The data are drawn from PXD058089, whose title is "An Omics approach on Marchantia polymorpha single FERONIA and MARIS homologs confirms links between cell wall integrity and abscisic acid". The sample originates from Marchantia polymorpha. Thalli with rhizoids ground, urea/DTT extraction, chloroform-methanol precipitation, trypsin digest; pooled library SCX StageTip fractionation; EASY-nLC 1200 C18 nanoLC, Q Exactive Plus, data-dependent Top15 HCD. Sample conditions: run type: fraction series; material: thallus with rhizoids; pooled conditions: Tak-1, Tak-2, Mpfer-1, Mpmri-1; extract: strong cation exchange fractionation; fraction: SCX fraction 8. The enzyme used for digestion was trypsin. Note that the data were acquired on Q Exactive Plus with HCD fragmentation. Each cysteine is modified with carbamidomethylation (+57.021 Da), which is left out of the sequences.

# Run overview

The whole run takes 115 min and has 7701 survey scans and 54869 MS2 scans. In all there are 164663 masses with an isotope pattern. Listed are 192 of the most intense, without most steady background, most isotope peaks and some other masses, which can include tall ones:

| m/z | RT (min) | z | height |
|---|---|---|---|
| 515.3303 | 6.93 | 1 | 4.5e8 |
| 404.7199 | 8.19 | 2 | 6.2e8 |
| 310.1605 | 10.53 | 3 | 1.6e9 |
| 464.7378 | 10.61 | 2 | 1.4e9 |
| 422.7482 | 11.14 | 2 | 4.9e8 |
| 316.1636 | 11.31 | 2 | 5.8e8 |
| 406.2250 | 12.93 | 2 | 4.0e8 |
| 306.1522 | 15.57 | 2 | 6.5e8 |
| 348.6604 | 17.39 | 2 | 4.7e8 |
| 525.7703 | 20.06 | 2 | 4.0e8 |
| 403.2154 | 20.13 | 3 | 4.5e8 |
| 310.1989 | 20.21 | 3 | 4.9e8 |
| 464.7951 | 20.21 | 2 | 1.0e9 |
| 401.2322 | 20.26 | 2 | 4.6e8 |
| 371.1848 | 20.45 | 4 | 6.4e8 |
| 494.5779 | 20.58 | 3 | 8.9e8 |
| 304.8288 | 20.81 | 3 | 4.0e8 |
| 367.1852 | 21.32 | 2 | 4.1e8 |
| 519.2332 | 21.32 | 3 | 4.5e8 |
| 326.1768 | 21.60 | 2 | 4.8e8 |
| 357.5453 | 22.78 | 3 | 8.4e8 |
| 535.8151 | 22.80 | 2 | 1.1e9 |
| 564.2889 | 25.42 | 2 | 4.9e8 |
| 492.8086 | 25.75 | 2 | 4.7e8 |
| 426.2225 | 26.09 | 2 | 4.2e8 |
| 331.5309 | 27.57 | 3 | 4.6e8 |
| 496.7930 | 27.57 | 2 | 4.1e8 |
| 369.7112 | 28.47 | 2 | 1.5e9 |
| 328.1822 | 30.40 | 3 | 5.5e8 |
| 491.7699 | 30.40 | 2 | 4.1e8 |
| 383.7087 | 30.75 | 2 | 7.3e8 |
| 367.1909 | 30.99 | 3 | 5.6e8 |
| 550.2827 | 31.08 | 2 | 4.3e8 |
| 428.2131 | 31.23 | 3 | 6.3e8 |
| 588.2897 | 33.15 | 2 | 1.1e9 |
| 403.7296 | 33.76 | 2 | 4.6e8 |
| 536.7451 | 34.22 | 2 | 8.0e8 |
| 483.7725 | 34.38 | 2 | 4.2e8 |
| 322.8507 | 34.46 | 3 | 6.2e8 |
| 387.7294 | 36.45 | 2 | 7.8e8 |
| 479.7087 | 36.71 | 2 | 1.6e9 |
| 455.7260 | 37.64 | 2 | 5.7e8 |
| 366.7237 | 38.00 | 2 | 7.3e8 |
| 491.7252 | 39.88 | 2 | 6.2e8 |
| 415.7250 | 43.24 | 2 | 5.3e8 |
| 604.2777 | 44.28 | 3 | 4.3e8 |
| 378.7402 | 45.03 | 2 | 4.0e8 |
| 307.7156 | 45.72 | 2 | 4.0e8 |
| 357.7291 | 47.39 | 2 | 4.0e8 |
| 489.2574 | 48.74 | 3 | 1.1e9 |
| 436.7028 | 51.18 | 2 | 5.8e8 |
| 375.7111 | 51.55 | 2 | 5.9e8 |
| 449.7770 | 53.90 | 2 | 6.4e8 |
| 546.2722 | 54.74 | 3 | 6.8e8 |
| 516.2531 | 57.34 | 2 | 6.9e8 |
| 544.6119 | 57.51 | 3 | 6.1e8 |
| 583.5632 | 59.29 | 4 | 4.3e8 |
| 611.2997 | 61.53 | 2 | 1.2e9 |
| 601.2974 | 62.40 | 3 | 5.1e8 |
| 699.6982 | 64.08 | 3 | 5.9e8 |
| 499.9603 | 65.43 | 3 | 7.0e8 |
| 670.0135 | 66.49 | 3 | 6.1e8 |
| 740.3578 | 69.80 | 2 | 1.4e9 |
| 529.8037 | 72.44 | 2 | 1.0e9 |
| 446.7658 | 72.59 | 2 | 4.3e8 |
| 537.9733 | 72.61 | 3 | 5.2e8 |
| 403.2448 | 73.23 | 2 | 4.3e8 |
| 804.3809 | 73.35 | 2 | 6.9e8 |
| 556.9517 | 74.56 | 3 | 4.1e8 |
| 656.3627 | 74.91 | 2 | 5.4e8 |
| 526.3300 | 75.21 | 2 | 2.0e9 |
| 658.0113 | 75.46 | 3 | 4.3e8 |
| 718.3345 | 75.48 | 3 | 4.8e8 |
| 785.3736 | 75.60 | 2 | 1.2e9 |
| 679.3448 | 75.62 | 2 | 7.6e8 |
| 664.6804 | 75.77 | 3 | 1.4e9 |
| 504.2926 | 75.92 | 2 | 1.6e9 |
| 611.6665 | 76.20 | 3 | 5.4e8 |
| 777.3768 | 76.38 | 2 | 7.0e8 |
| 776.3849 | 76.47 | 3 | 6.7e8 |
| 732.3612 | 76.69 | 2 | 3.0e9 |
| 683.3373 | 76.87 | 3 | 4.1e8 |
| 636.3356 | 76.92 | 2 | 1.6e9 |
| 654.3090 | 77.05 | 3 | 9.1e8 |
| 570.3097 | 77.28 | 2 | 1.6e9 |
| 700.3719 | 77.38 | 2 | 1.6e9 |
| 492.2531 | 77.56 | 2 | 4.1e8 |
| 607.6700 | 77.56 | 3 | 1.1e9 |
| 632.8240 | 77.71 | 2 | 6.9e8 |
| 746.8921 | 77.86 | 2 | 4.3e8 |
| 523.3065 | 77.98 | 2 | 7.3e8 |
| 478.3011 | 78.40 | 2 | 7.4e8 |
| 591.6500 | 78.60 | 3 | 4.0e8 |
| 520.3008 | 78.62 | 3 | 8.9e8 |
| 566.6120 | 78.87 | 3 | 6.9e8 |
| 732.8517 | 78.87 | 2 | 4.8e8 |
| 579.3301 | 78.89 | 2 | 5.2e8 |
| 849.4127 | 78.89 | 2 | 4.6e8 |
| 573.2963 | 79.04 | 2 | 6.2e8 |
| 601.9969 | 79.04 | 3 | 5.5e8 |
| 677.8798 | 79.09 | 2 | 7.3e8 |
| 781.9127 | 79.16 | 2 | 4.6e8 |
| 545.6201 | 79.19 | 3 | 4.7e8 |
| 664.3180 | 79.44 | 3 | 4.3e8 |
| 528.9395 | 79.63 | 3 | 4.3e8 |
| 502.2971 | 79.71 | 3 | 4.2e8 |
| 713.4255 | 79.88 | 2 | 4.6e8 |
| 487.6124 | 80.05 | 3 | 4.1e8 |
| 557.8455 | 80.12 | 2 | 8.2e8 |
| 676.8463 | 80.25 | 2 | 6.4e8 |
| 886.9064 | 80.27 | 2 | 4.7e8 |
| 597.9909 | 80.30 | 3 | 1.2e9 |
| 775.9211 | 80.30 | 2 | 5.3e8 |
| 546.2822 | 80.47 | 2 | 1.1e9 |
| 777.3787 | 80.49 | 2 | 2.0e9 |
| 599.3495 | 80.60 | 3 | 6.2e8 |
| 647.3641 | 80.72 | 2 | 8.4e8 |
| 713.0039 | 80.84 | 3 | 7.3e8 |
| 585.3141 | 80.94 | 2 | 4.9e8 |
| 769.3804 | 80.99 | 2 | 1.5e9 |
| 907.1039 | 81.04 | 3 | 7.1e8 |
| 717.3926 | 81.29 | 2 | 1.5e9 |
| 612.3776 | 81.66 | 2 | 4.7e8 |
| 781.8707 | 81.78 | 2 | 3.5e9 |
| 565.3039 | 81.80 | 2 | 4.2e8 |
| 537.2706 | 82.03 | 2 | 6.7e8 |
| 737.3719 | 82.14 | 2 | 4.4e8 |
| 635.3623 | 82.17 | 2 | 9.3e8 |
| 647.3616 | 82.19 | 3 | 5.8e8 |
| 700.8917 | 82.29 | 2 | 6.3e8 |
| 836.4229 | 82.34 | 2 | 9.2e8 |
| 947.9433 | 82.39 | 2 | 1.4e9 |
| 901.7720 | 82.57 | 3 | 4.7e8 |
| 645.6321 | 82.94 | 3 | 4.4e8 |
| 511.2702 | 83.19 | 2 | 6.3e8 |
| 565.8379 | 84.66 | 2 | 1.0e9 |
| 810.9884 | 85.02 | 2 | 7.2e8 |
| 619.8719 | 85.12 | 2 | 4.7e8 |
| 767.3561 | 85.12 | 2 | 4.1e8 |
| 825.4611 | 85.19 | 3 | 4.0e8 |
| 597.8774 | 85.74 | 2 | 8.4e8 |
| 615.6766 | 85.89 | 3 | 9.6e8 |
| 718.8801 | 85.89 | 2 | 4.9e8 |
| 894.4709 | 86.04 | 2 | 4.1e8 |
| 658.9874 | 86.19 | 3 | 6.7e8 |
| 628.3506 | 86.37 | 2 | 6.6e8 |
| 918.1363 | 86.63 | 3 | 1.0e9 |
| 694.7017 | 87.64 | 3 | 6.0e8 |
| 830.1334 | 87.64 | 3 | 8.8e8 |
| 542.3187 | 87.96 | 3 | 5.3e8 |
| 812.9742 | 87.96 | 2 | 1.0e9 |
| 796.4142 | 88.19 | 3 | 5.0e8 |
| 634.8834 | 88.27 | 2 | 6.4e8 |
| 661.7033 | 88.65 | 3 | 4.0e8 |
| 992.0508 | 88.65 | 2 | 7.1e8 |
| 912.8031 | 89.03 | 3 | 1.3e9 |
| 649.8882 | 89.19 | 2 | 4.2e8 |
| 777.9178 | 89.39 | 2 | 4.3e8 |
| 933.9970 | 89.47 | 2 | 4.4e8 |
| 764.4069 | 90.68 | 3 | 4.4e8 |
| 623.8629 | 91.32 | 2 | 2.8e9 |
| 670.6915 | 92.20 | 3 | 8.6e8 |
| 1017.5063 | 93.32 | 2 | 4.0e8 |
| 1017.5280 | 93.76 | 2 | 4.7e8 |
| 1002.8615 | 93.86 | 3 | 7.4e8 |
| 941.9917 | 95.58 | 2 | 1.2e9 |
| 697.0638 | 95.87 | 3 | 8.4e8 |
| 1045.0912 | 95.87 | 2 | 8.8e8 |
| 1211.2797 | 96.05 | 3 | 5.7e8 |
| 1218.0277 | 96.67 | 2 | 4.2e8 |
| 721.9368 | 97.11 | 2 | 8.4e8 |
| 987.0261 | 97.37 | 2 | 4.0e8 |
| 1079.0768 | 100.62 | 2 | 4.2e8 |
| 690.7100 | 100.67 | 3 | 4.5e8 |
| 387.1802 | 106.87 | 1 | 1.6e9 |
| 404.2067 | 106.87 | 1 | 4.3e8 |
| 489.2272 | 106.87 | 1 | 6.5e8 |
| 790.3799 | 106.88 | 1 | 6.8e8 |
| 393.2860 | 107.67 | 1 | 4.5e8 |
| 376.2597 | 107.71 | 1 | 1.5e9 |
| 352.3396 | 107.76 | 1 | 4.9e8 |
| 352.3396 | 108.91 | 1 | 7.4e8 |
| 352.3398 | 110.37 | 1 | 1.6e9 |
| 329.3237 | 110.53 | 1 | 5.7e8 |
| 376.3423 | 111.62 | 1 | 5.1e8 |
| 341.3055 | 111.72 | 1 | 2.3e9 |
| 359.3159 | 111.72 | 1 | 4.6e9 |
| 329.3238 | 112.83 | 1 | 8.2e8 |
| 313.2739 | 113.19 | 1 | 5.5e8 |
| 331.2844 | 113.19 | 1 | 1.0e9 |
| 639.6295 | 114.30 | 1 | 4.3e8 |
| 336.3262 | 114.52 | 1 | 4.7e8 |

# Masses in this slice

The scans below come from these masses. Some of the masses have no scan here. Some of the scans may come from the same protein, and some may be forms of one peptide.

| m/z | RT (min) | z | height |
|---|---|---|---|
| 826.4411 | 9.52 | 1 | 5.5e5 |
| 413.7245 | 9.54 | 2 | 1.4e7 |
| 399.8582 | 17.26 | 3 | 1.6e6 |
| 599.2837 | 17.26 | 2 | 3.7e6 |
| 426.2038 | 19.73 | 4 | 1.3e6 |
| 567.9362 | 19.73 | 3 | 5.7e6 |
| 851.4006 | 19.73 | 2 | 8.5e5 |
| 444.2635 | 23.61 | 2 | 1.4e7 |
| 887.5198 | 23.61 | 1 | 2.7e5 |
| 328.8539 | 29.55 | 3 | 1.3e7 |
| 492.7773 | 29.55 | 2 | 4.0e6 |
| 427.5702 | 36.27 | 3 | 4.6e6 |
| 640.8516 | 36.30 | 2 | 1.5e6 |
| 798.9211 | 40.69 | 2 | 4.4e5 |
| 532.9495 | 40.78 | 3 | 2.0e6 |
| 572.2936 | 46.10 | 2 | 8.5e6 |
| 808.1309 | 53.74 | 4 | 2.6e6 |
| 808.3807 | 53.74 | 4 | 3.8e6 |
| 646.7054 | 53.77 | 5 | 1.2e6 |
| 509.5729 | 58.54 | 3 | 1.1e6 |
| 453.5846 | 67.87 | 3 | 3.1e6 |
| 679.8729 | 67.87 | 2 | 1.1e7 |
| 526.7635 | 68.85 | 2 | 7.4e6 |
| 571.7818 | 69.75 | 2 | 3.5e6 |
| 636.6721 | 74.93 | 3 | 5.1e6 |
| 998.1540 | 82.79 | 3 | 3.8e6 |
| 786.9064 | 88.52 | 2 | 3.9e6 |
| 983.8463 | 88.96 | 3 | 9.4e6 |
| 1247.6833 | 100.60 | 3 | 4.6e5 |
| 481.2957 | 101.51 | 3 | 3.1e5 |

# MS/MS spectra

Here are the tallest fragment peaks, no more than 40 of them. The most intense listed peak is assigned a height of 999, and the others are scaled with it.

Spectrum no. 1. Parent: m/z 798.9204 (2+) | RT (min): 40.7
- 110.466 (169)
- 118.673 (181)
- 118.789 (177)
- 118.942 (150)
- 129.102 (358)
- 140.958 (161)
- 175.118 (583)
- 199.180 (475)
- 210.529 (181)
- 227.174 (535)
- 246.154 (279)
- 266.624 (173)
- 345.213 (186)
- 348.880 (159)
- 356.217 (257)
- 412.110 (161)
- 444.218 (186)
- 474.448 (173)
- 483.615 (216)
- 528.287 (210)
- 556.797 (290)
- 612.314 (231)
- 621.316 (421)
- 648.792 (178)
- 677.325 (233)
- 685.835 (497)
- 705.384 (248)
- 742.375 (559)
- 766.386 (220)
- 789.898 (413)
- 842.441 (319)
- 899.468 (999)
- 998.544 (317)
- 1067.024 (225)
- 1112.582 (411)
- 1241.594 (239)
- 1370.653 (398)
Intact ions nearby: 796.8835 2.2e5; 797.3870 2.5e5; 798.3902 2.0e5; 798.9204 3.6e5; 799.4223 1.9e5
Suggested sequence: ILEEGGVGHSQTTIR, 99%
What each peak is: y(1) at 175.118, a(2) at 199.180, b(2) at 227.174, b(3) at 356.217, y(10)²⁺ at 528.287, y(11)²⁺ at 556.797, y(12)-H2O²⁺ at 612.314, y(12)²⁺ at 621.316, y(13)-NH3²⁺ at 677.325, y(13)²⁺ at 685.835, y(6) at 705.384, y(14)²⁺ at 742.375, y(7) at 842.441, y(8) at 899.468, y(9) at 998.544, y(11) at 1112.582, y(13) at 1370.653

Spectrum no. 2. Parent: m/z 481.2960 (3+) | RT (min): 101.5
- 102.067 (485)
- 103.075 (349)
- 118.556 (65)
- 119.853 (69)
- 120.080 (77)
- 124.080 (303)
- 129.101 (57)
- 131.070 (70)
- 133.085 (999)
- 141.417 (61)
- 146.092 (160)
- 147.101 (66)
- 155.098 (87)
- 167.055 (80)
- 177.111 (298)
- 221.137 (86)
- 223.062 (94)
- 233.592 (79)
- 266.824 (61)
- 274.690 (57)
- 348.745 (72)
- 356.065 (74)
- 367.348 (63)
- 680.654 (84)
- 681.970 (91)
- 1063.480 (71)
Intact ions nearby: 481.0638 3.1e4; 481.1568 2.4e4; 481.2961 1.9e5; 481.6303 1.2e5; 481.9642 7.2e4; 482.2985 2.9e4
Suggested sequence: unidentified

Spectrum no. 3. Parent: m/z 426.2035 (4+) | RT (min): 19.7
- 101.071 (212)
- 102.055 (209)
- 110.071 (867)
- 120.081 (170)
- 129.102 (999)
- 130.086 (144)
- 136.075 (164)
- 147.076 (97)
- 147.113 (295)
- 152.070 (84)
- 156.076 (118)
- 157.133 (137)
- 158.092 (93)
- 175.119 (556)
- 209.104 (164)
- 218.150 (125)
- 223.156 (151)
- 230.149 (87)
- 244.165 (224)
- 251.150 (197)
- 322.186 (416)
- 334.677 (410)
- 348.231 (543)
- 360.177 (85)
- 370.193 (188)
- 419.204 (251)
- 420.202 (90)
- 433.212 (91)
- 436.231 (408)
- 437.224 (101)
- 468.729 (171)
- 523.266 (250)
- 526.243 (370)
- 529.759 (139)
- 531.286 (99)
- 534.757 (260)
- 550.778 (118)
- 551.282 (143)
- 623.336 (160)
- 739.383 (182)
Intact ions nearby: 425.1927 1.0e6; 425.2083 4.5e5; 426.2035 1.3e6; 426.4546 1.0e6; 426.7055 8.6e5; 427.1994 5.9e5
Suggested sequence: HLNKDQEADQSNFR, 99%
What each peak is: imm(Q) at 101.071, imm(E) at 102.055, imm(H) at 110.071, imm(F) at 120.081, y(1)-NH3 at 158.092, y(1) at 175.119, a(2) at 223.156, b(2) at 251.150, y(2) at 322.186, b(6)-NH3²⁺ at 360.177, b(7)²⁺ at 433.212, y(3) at 436.231, b(8)²⁺ at 468.729, y(4) at 523.266, b(9)²⁺ at 526.243

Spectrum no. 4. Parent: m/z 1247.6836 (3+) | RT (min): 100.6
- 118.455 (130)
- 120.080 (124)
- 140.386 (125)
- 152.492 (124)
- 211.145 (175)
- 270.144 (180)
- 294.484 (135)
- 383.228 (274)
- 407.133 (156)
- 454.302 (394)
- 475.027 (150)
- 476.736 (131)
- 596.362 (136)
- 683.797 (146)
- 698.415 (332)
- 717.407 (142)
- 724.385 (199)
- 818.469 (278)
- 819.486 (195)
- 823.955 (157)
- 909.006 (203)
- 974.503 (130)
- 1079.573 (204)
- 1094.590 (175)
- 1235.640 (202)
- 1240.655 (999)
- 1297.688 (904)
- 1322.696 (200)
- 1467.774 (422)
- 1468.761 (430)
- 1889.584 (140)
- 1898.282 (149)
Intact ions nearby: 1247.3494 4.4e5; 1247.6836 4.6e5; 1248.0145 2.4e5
Suggested sequence: ATPLPPAAVSSTAASPLLAVDDLLGLGPSASAEPFPPLK at M+2, 90%
What each peak is: imm(F) at 120.080, PL internal at 211.145, b(3) at 270.144, b(4) at 383.228, y(4) at 454.302, y(6) at 698.415, b(9) at 818.469, b(14) at 1235.640, y(12) at 1240.655, y(13) at 1297.688, b(15) at 1322.696, y(15) at 1467.774

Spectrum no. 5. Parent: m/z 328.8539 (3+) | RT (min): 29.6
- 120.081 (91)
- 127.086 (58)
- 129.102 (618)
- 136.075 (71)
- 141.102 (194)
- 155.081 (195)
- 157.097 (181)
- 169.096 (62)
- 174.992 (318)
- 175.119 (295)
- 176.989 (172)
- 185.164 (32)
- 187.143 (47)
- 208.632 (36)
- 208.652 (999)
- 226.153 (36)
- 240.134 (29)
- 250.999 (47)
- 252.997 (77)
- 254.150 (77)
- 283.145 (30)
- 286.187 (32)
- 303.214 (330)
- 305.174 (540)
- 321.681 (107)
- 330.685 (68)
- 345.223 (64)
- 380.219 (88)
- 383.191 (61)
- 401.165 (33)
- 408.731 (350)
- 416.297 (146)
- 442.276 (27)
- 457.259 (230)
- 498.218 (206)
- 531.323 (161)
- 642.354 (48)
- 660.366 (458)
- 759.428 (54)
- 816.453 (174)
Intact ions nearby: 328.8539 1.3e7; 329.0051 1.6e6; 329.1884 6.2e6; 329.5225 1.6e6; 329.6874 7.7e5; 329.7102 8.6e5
Suggested sequence: APGVEDLKR, 99%
What each peak is: PG-CO internal at 127.086, GV-CO internal at 129.102, a(2) at 141.102, PG internal at 155.081, GV internal at 157.097, b(2) at 169.096, y(1) at 175.119, y(3)²⁺ at 208.652, PGV internal at 254.150, y(2)-NH3 at 286.187, y(2) at 303.214, y(8)³⁺ at 305.174, y(5)-H2O²⁺ at 321.681, y(5)²⁺ at 330.685, y(6)²⁺ at 380.219, PGVE internal at 383.191, GVED internal at 401.165, y(7)²⁺ at 408.731, y(3) at 416.297, y(8)²⁺ at 457.259, PGVED internal at 498.218, y(4) at 531.323, y(5)-H2O at 642.354, y(5) at 660.366, y(6) at 759.428, y(7) at 816.453

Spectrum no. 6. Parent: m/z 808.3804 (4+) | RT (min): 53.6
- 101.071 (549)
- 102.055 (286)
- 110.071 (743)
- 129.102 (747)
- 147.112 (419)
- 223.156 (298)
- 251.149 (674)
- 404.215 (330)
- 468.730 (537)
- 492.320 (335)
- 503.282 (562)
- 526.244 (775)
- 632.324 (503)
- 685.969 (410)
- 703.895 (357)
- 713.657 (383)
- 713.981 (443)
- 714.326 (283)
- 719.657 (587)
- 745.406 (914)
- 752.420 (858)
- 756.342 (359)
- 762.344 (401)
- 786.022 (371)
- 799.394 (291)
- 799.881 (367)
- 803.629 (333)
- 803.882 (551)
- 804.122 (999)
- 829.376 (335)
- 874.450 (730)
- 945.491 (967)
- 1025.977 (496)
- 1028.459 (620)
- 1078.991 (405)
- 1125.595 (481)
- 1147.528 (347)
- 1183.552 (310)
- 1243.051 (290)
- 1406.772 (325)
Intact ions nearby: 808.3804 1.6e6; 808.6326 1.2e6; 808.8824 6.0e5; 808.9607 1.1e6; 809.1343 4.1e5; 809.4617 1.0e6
Suggested sequence: HLNKDQEADQSNFRDQETQAELEVQEK at M+1, 99%
What each peak is: imm(Q) at 101.071, imm(E) at 102.055, imm(H) at 110.071, y(1)-H2O at 129.102, y(1) at 147.112, a(2) at 223.156, b(2) at 251.149, y(3) at 404.215, b(8)²⁺ at 468.730, y(4) at 503.282, b(9)²⁺ at 526.244, y(5) at 632.324, b(17)³⁺ at 685.969, b(18)³⁺ at 719.657, y(6) at 745.406, b(19)³⁺ at 762.344, b(20)³⁺ at 786.022, precursor-H2O⁴⁺ at 803.629, precursor-H2O⁴⁺ 13C at 803.882, y(7) at 874.450, y(8) at 945.491, y(17)²⁺ at 1025.977, b(17)²⁺ at 1028.459, b(18)²⁺ at 1078.991, y(19)²⁺ at 1147.528, b(21)²⁺ at 1243.051

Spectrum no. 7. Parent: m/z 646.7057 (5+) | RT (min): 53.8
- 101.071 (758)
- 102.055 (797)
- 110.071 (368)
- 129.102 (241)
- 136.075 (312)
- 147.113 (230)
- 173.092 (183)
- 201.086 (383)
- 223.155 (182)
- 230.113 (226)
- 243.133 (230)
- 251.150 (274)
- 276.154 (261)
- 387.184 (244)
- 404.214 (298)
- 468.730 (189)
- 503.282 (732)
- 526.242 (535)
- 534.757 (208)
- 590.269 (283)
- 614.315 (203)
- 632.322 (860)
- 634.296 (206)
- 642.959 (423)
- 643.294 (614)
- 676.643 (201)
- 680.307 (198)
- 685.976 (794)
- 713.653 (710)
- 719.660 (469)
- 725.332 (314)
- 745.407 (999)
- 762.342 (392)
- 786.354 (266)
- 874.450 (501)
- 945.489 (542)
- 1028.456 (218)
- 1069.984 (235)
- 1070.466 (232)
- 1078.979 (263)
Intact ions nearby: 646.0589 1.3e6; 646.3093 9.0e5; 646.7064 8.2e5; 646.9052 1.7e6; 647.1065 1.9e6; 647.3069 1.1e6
Against scan 3, the neutral mass is about 1527.71 Da heavier. Recurring here: that scan's b(2), b(8)²⁺ and b(9)²⁺.
Suggested sequence: HLNKDQEADQSNFRDQETQAELEVQEK, 99%
What each peak is: imm(Q) at 101.071, imm(E) at 102.055, imm(H) at 110.071, y(1)-H2O at 129.102, y(1) at 147.113, EA-CO internal at 173.092, EA internal at 201.086, a(2) at 223.155, TQ internal at 230.113, EL internal at 243.133, b(2) at 251.150, y(2) at 276.154, y(3)-NH3 at 387.184, y(3) at 404.214, b(8)²⁺ at 468.730, y(4) at 503.282, b(9)²⁺ at 526.242, b(10)²⁺ at 590.269, y(5)-H2O at 614.315, y(5) at 632.322, b(16)³⁺ at 642.959, precursor-NH3⁵⁺ at 643.294, b(17)³⁺ at 685.976, b(18)³⁺ at 719.660, y(6) at 745.407, b(19)³⁺ at 762.342, y(7) at 874.450, y(8) at 945.489, b(17)²⁺ at 1028.456, b(18)-H2O²⁺ at 1069.984, b(18)-NH3²⁺ at 1070.466, b(18)²⁺ at 1078.979

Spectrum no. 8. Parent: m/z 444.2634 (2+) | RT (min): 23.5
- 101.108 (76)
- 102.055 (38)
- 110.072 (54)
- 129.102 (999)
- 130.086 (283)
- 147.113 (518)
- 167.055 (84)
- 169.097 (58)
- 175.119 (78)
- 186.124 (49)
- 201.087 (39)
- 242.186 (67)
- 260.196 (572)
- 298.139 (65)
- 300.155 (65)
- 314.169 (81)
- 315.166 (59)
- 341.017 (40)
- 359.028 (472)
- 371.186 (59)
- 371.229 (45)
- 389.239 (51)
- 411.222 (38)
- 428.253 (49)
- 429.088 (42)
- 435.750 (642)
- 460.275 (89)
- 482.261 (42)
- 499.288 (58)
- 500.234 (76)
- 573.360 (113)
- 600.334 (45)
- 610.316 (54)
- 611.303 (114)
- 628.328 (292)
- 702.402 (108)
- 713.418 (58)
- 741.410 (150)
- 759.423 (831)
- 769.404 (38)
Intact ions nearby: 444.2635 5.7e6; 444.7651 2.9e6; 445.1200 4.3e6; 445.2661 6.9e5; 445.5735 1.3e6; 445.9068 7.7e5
Suggested sequence: KGELAELK, 99%
What each peak is: a(1) at 101.108, imm(E) at 102.055, y(1)-H2O at 129.102, y(1)-NH3 at 130.086, y(1) at 147.113, b(2)-NH3 at 169.097, b(2) at 186.124, AE internal at 201.087, y(2)-H2O at 242.186, y(2) at 260.196, b(3)-NH3 at 298.139, GEL internal at 300.155, ELA internal at 314.169, b(3) at 315.166, y(3)-H2O at 371.229, y(3) at 389.239, b(4)-NH3 at 411.222, b(4) at 428.253, precursor-NH3²⁺ at 435.750, y(4) at 460.275, b(5)-NH3 at 482.261, b(5) at 499.288, y(5) at 573.360, a(6) at 600.334, b(6)-H2O at 610.316, b(6)-NH3 at 611.303, b(6) at 628.328, y(6) at 702.402, a(7) at 713.418, b(7) at 741.410, y(7) at 759.423

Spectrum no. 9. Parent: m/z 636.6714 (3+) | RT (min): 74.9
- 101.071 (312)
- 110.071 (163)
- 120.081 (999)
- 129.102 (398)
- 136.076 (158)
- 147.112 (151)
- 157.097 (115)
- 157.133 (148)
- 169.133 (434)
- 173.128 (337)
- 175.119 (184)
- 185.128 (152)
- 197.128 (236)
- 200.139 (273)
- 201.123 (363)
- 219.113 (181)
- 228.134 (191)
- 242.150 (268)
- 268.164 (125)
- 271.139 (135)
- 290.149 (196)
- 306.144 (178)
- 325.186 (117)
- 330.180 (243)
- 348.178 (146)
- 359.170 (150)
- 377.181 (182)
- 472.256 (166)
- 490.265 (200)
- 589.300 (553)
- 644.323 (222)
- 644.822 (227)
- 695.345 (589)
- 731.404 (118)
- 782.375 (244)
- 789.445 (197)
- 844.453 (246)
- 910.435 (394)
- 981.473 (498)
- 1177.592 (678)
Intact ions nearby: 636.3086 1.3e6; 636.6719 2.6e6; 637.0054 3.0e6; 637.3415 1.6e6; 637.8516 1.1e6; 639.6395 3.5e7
Suggested sequence: LSFAALQPVAGASPGEQHK, 99%
What each peak is: imm(Q) at 101.071, imm(H) at 110.071, imm(F) at 120.081, y(1)-H2O at 129.102, y(1) at 147.112, AL-CO internal at 157.133, PV-CO internal at 169.133, a(2) at 173.128, AL internal at 185.128, PV internal at 197.128, b(2) at 201.123, FA internal at 219.113, VAG internal at 228.134, LQ internal at 242.150, PVA internal at 268.164, y(4)²⁺ at 271.139, FAA internal at 290.149, SFA internal at 306.144, QPV internal at 325.186, b(3)-H2O at 330.180, y(6)²⁺ at 348.178, SFAA internal at 377.181, b(5)-H2O at 472.256, b(5) at 490.265, y(12)²⁺ at 589.300, y(13)-H2O²⁺ at 644.323, y(13)-NH3²⁺ at 644.822, y(6) at 695.345, b(7) at 731.404, y(7) at 782.375, y(9) at 910.435, y(10) at 981.473, y(12) at 1177.592

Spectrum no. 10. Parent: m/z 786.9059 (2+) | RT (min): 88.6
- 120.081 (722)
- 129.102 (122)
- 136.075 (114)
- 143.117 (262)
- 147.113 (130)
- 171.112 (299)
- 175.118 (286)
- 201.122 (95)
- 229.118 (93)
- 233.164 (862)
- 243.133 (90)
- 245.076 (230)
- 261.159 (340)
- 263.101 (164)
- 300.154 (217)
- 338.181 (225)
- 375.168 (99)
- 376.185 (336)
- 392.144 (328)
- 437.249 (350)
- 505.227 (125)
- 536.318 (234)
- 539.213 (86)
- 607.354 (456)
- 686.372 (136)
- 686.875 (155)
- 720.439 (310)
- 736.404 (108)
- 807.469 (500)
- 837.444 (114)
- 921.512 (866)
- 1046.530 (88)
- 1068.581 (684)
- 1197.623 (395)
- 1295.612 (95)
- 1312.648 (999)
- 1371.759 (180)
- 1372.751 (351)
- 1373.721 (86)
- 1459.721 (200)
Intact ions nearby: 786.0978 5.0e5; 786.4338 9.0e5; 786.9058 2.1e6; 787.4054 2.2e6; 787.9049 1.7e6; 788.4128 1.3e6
Suggested sequence: IFDEFNSLAVVYR, 99%
What each peak is: imm(F) at 120.081, imm(Y) at 136.075, AV-CO internal at 143.117, AV internal at 171.112, y(1) at 175.118, SL internal at 201.122, a(2) at 233.164, DE internal at 245.076, b(2) at 261.159, FD internal at 263.101, y(2) at 338.181, b(3) at 376.185, FDE internal at 392.144, y(3) at 437.249, b(4) at 505.227, y(4) at 536.318, FDEF internal at 539.213, y(5) at 607.354, y(6) at 720.439, y(7) at 807.469, y(8) at 921.512, y(9) at 1068.581, y(10) at 1197.623, y(11)-NH3 at 1295.612, y(11) at 1312.648, y(12) at 1459.721

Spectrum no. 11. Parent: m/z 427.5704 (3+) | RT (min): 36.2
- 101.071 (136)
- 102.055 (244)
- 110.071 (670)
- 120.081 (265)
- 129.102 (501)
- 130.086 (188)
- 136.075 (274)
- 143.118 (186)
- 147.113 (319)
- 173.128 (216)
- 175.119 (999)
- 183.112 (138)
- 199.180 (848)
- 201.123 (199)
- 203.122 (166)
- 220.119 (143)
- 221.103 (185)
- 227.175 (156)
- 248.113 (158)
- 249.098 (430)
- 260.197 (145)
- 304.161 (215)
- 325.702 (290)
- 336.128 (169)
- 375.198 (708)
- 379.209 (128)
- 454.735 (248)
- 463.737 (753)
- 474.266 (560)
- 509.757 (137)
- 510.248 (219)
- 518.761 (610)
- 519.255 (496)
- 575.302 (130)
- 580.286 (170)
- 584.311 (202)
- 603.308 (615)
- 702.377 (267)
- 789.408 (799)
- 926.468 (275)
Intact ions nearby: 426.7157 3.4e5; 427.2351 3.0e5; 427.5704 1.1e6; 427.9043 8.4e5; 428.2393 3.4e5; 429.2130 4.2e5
Suggested sequence: LLQHSVEVAER, 99%
What each peak is: imm(Q) at 101.071, imm(E) at 102.055, imm(H) at 110.071, y(1) at 175.119, a(2) at 199.180, b(2) at 227.175, y(2) at 304.161, y(3) at 375.198, LQH internal at 379.209, y(8)-H2O²⁺ at 454.735, y(8)²⁺ at 463.737, y(4) at 474.266, y(9)-H2O²⁺ at 518.761, y(9)-NH3²⁺ at 519.255, y(10)-H2O²⁺ at 575.302, y(10)²⁺ at 584.311, y(5) at 603.308, y(6) at 702.377, y(7) at 789.408, y(8) at 926.468

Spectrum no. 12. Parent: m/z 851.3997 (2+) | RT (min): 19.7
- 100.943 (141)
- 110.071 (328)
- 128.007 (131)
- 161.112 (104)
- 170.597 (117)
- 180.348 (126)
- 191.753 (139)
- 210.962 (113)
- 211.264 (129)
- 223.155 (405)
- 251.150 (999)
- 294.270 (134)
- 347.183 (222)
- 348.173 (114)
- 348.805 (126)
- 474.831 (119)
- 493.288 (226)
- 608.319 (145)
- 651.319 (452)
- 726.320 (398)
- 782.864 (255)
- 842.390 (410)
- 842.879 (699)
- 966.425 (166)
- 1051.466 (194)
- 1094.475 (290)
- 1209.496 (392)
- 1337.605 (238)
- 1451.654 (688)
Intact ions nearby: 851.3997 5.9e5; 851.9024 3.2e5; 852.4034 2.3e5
Suggested sequence: HLNKDQEADQSNFR, 99%
What each peak is: imm(H) at 110.071, a(2) at 223.155, b(2) at 251.150, b(3)-H2O at 347.183, b(3)-NH3 at 348.173, b(4) at 493.288, b(5) at 608.319, y(5) at 651.319, y(12)²⁺ at 726.320, y(13)²⁺ at 782.864, precursor-H2O²⁺ at 842.390, precursor-NH3²⁺ at 842.879, y(8) at 966.425, b(9) at 1051.466, y(9) at 1094.475, y(10) at 1209.496, y(11) at 1337.605, y(12) at 1451.654

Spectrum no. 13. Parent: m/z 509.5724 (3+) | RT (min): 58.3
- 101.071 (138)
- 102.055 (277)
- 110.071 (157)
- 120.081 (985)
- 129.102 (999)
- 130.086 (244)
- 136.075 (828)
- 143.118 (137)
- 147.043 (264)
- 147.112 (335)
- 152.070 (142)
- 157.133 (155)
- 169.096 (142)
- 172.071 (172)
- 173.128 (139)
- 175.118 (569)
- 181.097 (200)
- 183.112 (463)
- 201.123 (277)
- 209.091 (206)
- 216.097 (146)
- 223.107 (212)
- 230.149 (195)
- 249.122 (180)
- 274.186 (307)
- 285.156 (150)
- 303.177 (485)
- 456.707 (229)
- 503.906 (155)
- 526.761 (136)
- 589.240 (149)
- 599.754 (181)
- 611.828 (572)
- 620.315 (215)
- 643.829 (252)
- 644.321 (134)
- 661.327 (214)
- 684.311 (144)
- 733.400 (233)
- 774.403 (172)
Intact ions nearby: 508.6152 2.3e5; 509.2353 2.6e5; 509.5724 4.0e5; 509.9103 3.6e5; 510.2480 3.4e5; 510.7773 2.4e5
Suggested sequence: none found

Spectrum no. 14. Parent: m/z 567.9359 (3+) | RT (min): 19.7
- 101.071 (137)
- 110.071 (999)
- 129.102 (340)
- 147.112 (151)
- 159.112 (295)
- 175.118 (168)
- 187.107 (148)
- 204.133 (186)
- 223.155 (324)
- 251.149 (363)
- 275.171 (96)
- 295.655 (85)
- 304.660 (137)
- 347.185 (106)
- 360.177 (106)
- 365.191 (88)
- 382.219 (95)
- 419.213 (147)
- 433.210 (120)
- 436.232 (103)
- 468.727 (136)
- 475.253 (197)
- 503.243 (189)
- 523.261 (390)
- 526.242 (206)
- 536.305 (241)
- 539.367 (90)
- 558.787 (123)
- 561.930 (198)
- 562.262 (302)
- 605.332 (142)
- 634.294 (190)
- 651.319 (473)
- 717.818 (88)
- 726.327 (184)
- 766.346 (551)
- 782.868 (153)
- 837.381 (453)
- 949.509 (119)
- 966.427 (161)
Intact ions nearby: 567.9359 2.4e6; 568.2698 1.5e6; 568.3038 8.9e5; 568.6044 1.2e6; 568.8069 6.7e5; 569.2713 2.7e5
Same neutral mass as scan 3, at another charge and at about the same time. Shared peaks include that scan's b(2), b(7)²⁺, b(8)²⁺, b(9)²⁺, y(1), y(3) and y(4).
Suggested sequence: HLNKDQEADQSNFR, 99%
What each peak is: imm(Q) at 101.071, imm(H) at 110.071, y(1) at 175.118, a(2) at 223.155, b(2) at 251.149, b(5)-H2O²⁺ at 295.655, b(5)²⁺ at 304.660, b(3)-H2O at 347.185, b(6)-NH3²⁺ at 360.177, b(3) at 365.191, b(7)²⁺ at 433.210, y(3) at 436.232, b(8)²⁺ at 468.727, y(4) at 523.261, b(9)²⁺ at 526.242, precursor-H2O³⁺ at 561.930, precursor-NH3³⁺ at 562.262, y(5)-NH3 at 634.294, y(5) at 651.319, y(12)-NH3²⁺ at 717.818, y(12)²⁺ at 726.327, y(6) at 766.346, y(13)²⁺ at 782.868, y(7) at 837.381, y(8) at 966.427

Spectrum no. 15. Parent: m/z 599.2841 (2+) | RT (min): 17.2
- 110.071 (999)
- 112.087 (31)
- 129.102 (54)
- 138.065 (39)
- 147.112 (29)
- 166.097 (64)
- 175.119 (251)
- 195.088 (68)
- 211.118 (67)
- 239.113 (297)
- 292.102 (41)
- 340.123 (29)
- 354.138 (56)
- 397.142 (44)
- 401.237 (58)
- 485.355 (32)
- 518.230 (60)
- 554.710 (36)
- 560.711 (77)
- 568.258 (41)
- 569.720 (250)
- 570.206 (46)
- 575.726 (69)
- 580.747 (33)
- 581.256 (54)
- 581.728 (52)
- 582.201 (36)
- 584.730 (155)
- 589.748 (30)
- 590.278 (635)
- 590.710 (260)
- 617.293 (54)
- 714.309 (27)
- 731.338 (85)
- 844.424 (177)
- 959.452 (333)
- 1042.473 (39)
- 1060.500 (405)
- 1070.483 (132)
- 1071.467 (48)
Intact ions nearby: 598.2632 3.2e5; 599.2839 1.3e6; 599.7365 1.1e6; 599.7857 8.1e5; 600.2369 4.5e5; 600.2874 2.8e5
Suggested sequence: HTDLNVNNDR, 99%
What each peak is: imm(H) at 110.071, imm(R-NH3) at 112.087, y(1) at 175.119, a(2) at 211.118, b(2) at 239.113, b(3) at 354.138, y(4) at 518.230, precursor-H2O²⁺ at 590.278, y(5) at 617.293, y(6)-NH3 at 714.309, y(6) at 731.338, y(7) at 844.424, y(8) at 959.452, y(9)-H2O at 1042.473, y(9) at 1060.500

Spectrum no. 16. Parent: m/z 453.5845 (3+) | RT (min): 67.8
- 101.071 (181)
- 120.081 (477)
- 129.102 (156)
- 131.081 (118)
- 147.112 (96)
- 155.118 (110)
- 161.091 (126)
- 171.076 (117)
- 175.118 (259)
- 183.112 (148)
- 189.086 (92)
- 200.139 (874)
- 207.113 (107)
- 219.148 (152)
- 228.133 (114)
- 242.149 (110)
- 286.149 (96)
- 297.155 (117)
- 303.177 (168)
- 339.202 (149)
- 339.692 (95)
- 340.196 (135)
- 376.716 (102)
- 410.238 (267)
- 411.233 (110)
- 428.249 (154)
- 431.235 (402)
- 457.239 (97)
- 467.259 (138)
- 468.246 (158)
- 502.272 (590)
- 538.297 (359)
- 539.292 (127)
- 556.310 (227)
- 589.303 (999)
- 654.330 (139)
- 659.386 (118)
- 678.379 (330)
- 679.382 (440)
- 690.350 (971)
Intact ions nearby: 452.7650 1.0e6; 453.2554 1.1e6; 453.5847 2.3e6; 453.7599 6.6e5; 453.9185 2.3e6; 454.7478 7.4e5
Suggested sequence: QSVLGAITSAQQR, 99%
What each peak is: a(1) at 101.071, TS-CO internal at 161.091, TS-H2O internal at 171.076, y(1) at 175.118, TS internal at 189.086, LGA internal at 242.149, y(2)-NH3 at 286.149, b(3)-H2O at 297.155, y(2) at 303.177, b(4)-H2O at 410.238, b(4) at 428.249, y(3) at 431.235, b(5)-H2O at 467.259, b(5)-NH3 at 468.246, y(4) at 502.272, b(6)-H2O at 538.297, b(6) at 556.310, y(5) at 589.303, y(6) at 690.350

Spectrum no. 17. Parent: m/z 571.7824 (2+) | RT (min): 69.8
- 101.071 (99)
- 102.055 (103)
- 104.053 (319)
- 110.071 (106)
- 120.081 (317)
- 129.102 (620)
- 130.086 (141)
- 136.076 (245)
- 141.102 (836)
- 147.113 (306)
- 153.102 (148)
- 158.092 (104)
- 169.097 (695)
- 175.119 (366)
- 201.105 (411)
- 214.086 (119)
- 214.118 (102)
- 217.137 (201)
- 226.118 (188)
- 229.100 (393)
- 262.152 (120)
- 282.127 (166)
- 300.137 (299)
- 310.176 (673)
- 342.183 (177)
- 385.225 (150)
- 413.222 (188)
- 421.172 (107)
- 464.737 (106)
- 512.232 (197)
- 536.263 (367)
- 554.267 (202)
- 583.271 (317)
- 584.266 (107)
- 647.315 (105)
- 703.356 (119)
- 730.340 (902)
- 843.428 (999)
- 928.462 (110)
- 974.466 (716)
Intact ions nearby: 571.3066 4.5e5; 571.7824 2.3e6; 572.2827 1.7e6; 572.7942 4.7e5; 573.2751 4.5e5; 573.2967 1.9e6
Suggested sequence: APMLFASDYK, 99%
What each peak is: imm(M) at 104.053, imm(F) at 120.081, y(1)-H2O at 129.102, y(1)-NH3 at 130.086, imm(Y) at 136.076, a(2) at 141.102, y(1) at 147.113, b(2) at 169.097, PM-CO internal at 201.105, PM internal at 229.100, b(3)-H2O at 282.127, b(3) at 300.137, y(2) at 310.176, PML internal at 342.183, a(4) at 385.225, b(4) at 413.222, FASD internal at 421.172, y(4) at 512.232, y(9)²⁺ at 536.263, y(5) at 583.271, y(6) at 730.340, y(7) at 843.428, y(8) at 974.466

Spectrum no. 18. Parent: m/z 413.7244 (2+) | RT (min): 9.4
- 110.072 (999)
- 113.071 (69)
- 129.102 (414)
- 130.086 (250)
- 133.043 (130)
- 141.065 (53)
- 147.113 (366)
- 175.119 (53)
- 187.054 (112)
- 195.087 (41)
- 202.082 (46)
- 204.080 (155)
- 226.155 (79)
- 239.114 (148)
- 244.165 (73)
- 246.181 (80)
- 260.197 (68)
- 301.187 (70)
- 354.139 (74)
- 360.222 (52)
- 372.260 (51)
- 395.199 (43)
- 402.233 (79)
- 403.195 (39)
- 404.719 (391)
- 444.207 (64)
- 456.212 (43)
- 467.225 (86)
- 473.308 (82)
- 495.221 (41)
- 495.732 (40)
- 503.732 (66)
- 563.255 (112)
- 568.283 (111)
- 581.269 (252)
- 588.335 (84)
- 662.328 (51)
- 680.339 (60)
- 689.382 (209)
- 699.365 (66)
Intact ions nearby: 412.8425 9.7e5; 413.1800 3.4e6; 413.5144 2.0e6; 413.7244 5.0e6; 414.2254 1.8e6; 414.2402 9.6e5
Suggested sequence: HTDLNVK, 99%
What each peak is: imm(H) at 110.072, y(1)-H2O at 129.102, y(1)-NH3 at 130.086, y(1) at 147.113, b(2) at 239.114, y(2) at 246.181, b(3) at 354.139, y(3) at 360.222, precursor-H2O²⁺ at 404.719, TDLN internal at 444.207, b(4) at 467.225, y(4) at 473.308, b(5)-H2O at 563.255, b(5) at 581.269, y(5) at 588.335, b(6)-H2O at 662.328, b(6) at 680.339, y(6) at 689.382

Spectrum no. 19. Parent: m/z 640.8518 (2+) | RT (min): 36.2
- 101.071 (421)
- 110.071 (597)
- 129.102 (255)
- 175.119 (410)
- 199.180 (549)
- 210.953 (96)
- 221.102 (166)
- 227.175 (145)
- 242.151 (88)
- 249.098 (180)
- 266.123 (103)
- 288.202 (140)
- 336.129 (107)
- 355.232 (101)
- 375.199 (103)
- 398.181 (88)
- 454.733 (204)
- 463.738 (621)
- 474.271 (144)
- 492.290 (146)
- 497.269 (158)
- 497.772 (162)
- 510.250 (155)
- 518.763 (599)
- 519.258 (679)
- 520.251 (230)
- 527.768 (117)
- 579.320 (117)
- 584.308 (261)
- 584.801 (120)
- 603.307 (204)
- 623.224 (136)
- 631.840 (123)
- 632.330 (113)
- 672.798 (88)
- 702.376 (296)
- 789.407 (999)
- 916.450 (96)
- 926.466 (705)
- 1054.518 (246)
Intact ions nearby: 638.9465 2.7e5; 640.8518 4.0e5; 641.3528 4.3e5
The same neutral mass as scan 11, in a different charge state and at about the same time. The peaks in common include scan 11's y(3), y(4), y(5), y(6), y(7), y(8), y(8)²⁺ and y(10)²⁺.
Suggested sequence: LLQHSVEVAER, 99%
What each peak is: imm(Q) at 101.071, imm(H) at 110.071, y(1) at 175.119, a(2) at 199.180, b(2) at 227.175, LQ internal at 242.151, QH internal at 266.123, b(3) at 355.232, y(3) at 375.199, y(8)-H2O²⁺ at 454.733, y(8)²⁺ at 463.738, y(4) at 474.271, b(4) at 492.290, y(9)-H2O²⁺ at 518.763, y(9)-NH3²⁺ at 519.258, y(9)²⁺ at 527.768, b(5) at 579.320, y(10)²⁺ at 584.308, y(5) at 603.307, precursor-H2O²⁺ at 631.840, precursor-NH3²⁺ at 632.330, y(6) at 702.376, y(7) at 789.407, y(8) at 926.466, y(9) at 1054.518

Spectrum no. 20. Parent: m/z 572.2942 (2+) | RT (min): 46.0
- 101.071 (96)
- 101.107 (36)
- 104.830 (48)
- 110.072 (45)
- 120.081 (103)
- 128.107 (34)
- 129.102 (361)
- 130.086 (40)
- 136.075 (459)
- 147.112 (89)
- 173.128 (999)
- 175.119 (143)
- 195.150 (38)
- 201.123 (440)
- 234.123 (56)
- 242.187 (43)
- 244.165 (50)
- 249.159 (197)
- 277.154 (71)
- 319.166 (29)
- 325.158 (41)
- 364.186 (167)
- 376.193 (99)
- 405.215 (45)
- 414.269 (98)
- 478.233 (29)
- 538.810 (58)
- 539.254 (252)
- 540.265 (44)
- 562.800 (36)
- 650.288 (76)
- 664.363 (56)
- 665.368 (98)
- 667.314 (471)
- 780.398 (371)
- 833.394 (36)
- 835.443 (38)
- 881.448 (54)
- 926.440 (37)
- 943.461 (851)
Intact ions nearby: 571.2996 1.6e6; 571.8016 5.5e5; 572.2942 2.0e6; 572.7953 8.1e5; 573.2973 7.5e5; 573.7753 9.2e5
Suggested sequence: TVYLQYSNR, 99%
What each peak is: imm(Q) at 101.071, imm(Y) at 136.075, a(2) at 173.128, y(1) at 175.119, b(2) at 201.123, YL-CO internal at 249.159, YL internal at 277.154, y(5)-H2O²⁺ at 325.158, b(3) at 364.186, y(3) at 376.193, YLQ internal at 405.215, y(4) at 539.254, y(5)-NH3 at 650.288, y(5) at 667.314, y(6) at 780.398, y(7)-NH3 at 926.440, y(7) at 943.461

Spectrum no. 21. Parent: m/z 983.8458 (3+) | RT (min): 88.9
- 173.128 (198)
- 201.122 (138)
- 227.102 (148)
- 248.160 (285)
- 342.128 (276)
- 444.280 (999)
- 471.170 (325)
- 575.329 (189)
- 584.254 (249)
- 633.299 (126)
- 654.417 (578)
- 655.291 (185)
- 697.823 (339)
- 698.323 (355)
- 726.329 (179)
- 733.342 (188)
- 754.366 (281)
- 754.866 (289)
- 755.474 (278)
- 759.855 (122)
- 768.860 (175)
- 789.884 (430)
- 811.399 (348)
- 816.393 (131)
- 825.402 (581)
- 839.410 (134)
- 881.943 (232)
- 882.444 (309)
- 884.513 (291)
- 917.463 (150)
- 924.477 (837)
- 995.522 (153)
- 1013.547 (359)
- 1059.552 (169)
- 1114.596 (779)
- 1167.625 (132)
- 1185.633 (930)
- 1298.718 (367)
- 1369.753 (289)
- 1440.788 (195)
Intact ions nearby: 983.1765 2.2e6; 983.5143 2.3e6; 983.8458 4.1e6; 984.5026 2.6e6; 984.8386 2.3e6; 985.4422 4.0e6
Suggested sequence: unknown

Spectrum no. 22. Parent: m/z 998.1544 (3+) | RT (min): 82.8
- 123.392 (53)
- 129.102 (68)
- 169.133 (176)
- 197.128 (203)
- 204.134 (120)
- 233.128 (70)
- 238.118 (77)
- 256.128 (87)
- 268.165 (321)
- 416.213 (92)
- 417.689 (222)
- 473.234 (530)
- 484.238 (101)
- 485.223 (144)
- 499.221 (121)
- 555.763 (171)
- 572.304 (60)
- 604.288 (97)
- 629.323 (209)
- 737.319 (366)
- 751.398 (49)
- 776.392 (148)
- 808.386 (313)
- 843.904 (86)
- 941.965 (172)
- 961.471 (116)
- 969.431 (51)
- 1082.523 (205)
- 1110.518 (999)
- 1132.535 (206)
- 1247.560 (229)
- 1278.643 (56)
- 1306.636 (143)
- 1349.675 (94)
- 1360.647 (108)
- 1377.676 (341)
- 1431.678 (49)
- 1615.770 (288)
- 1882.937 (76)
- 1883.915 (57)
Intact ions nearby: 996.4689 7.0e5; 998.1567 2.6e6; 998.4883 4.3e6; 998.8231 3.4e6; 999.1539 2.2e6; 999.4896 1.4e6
Suggested sequence: SRDYTNPYLPVAPSAIDGNGQFGVGPDGK, 99%
What each peak is: y(1)-H2O at 129.102, PV-CO internal at 169.133, PV internal at 197.128, y(2) at 204.134, APS-H2O internal at 238.118, APS internal at 256.128, PVA internal at 268.165, y(4) at 416.213, b(7)²⁺ at 417.689, y(5) at 473.234, PSAID internal at 484.238, b(8)²⁺ at 499.221, b(9)²⁺ at 555.763, y(6) at 572.304, b(10)²⁺ at 604.288, y(7) at 629.323, b(6) at 737.319, y(8) at 776.392, y(17)²⁺ at 808.386, y(18)²⁺ at 843.904, y(20)²⁺ at 941.965, y(10) at 961.471, a(9) at 1082.523, b(9) at 1110.518, y(12) at 1132.535, y(13) at 1247.560, a(11) at 1278.643, b(11) at 1306.636, a(12) at 1349.675, y(14) at 1360.647, b(12) at 1377.676, y(15) at 1431.678, y(17) at 1615.770, y(20) at 1882.937

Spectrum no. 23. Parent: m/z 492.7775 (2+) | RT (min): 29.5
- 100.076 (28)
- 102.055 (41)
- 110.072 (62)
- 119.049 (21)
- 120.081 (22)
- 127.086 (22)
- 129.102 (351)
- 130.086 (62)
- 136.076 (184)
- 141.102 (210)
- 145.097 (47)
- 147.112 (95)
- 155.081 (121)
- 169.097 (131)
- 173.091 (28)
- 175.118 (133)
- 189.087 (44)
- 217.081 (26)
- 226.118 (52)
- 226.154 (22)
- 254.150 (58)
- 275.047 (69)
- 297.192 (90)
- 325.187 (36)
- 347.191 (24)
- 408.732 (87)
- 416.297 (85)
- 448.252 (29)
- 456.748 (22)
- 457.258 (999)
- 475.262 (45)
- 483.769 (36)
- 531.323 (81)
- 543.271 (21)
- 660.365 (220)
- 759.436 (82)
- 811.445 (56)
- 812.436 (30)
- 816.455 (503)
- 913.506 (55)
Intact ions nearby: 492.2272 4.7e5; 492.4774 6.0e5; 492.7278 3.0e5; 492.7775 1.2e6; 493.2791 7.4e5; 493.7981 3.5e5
The same neutral mass as scan 5, at another charge and at about the same time. Shared peaks include scan 5's y(1), y(3), y(4), y(5), y(6), y(7), y(7)²⁺ and y(8)²⁺.
Suggested sequence: APGVEDLKR, 99%
What each peak is: imm(E) at 102.055, PG-CO internal at 127.086, a(2) at 141.102, PG internal at 155.081, b(2) at 169.097, y(1) at 175.118, b(3) at 226.118, PGV internal at 254.150, a(4) at 297.192, b(4) at 325.187, y(7)²⁺ at 408.732, y(3) at 416.297, y(8)-H2O²⁺ at 448.252, y(8)²⁺ at 457.258, precursor-H2O²⁺ at 483.769, y(4) at 531.323, y(5) at 660.365, y(6) at 759.436, y(7) at 816.455, y(8) at 913.506

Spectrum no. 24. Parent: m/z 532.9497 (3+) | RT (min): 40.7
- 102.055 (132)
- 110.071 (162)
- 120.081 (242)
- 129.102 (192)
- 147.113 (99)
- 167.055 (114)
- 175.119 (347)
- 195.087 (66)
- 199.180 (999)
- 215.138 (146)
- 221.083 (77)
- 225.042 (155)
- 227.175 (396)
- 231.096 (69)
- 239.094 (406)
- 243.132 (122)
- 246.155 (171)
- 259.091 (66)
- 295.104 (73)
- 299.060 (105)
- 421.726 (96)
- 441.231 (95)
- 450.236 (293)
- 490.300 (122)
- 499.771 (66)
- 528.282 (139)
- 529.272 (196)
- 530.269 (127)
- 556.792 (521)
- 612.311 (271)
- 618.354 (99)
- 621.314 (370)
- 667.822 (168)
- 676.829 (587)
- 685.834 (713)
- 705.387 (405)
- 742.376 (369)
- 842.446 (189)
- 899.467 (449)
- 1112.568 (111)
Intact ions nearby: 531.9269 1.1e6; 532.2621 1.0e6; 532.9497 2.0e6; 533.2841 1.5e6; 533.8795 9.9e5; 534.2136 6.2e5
The same neutral mass as scan 1, in a different charge state and at about the same time. Shared peaks include that scan's y(7), y(8), y(10)²⁺, y(11), y(11)²⁺, y(12)²⁺, y(13)²⁺ and y(14)²⁺.
Suggested sequence: ILEEGGVGHSQTTIR, 99%
What each peak is: imm(E) at 102.055, imm(H) at 110.071, y(1) at 175.119, GH internal at 195.087, a(2) at 199.180, TI internal at 215.138, b(2) at 227.175, EE-CO internal at 231.096, LE internal at 243.132, EE internal at 259.091, y(7)²⁺ at 421.726, y(8)-H2O²⁺ at 441.231, y(8)²⁺ at 450.236, y(4) at 490.300, y(9)²⁺ at 499.771, y(10)²⁺ at 528.282, y(11)²⁺ at 556.792, y(12)-H2O²⁺ at 612.311, y(5) at 618.354, y(12)²⁺ at 621.314, y(13)-H2O²⁺ at 676.829, y(13)²⁺ at 685.834, y(6) at 705.387, y(14)²⁺ at 742.376, y(7) at 842.446, y(8) at 899.467, y(11) at 1112.568

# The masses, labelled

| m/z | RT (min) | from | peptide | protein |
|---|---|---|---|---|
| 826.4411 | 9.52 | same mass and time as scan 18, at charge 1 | HTDLNVK | RRM domain-containing protein (A0AAF6BXZ0) |
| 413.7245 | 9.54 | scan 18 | HTDLNVK | RRM domain-containing protein (A0AAF6BXZ0) |
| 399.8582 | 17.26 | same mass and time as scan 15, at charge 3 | HTDLNVNNDR | a variant or close relative of RRM domain-containing protein (A0AAF6BXZ0) |
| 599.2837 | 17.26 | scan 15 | HTDLNVNNDR | a variant or close relative of RRM domain-containing protein (A0AAF6BXZ0) |
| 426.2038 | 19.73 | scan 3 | HLNKDQEADQSNFR | eRF1/Pelota-like N-terminal domain-containing protein (A0A176WFJ1) |
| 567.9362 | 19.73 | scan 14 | HLNKDQEADQSNFR | eRF1/Pelota-like N-terminal domain-containing protein (A0A176WFJ1) |
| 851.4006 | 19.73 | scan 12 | HLNKDQEADQSNFR | eRF1/Pelota-like N-terminal domain-containing protein (A0A176WFJ1) |
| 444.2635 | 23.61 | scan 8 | KGELAELK | Beta-adaptin-like protein (A0A176WAC2) |
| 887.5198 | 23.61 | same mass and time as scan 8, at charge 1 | KGELAELK | Beta-adaptin-like protein (A0A176WAC2) |
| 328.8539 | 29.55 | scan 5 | APGVEDLKR | Beta-adaptin-like protein (A0A176WAC2) |
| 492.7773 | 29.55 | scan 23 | APGVEDLKR | Beta-adaptin-like protein (A0A176WAC2) |
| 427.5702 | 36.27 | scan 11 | LLQHSVEVAER | Beta-adaptin-like protein (A0A176WAC2) |
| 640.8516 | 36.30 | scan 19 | LLQHSVEVAER | Beta-adaptin-like protein (A0A176WAC2) |
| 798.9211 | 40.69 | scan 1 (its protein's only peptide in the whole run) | ILEEGGVGHSQTTIR | Uncharacterized protein (A0A176W040) (rests on one peptide) |
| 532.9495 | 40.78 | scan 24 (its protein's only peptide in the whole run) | ILEEGGVGHSQTTIR | Uncharacterized protein (A0A176W040) (rests on one peptide) |
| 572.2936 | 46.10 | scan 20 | TVYLQYSNR | RRM domain-containing protein (A0AAF6BXZ0) |
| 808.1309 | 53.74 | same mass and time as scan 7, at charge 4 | HLNKDQEADQSNFRDQETQAELEVQEK | eRF1/Pelota-like N-terminal domain-containing protein (A0A176WFJ1) |
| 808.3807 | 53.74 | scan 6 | HLNKDQEADQSNFRDQETQAELEVQEK at M+1 | eRF1/Pelota-like N-terminal domain-containing protein (A0A176WFJ1) |
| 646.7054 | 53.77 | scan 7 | HLNKDQEADQSNFRDQETQAELEVQEK | eRF1/Pelota-like N-terminal domain-containing protein (A0A176WFJ1) |
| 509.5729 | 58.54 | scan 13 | not assigned | - |
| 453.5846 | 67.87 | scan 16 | QSVLGAITSAQQR | eRF1/Pelota-like N-terminal domain-containing protein (A0A176WFJ1) |
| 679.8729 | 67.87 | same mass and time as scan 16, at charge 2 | QSVLGAITSAQQR | eRF1/Pelota-like N-terminal domain-containing protein (A0A176WFJ1) |
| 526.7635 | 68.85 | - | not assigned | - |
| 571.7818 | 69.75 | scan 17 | APMLFASDYK | Beta-adaptin-like protein (A0A176WAC2) |
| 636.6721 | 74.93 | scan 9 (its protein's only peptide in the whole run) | LSFAALQPVAGASPGEQHK | Lon N-terminal domain-containing protein (A0AAF6AZ58) (rests on one peptide) |
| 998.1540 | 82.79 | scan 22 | SRDYTNPYLPVAPSAIDGNGQFGVGPDGK | RRM domain-containing protein (A0AAF6BXZ0) |
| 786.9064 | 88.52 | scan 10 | IFDEFNSLAVVYR | Beta-adaptin-like protein (A0A176WAC2) |
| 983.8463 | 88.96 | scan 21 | not assigned | - |
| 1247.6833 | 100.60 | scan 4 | ATPLPPAAVSSTAASPLLAVDDLLGLGPSASAEPFPPLK at M+2 | Beta-adaptin-like protein (A0A176WAC2) |
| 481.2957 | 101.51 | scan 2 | not assigned | - |

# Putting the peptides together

- Scans 3, 6, 7, 12, 14 and 16: 3 peptides of eRF1/Pelota-like N-terminal domain-containing protein (AXG93_2834s1190, A0A176WFJ1). These scans cover residues 98-110 and 376-402 of its 467 residues.
- Scans 4, 5, 8, 10, 11, 17, 19 and 23: 6 peptides of Beta-adaptin-like protein (AXG93_669s1180, A0A176WAC2). These scans cover residues 7-14, 25-33, 321-330, 579-589, 613-625 and 724-762 of its 884 residues.
- Scans 15, 18, 20 and 22: 4 peptides of RRM domain-containing protein (Mp_7g10030, A0AAF6BXZ0) or of its close relatives.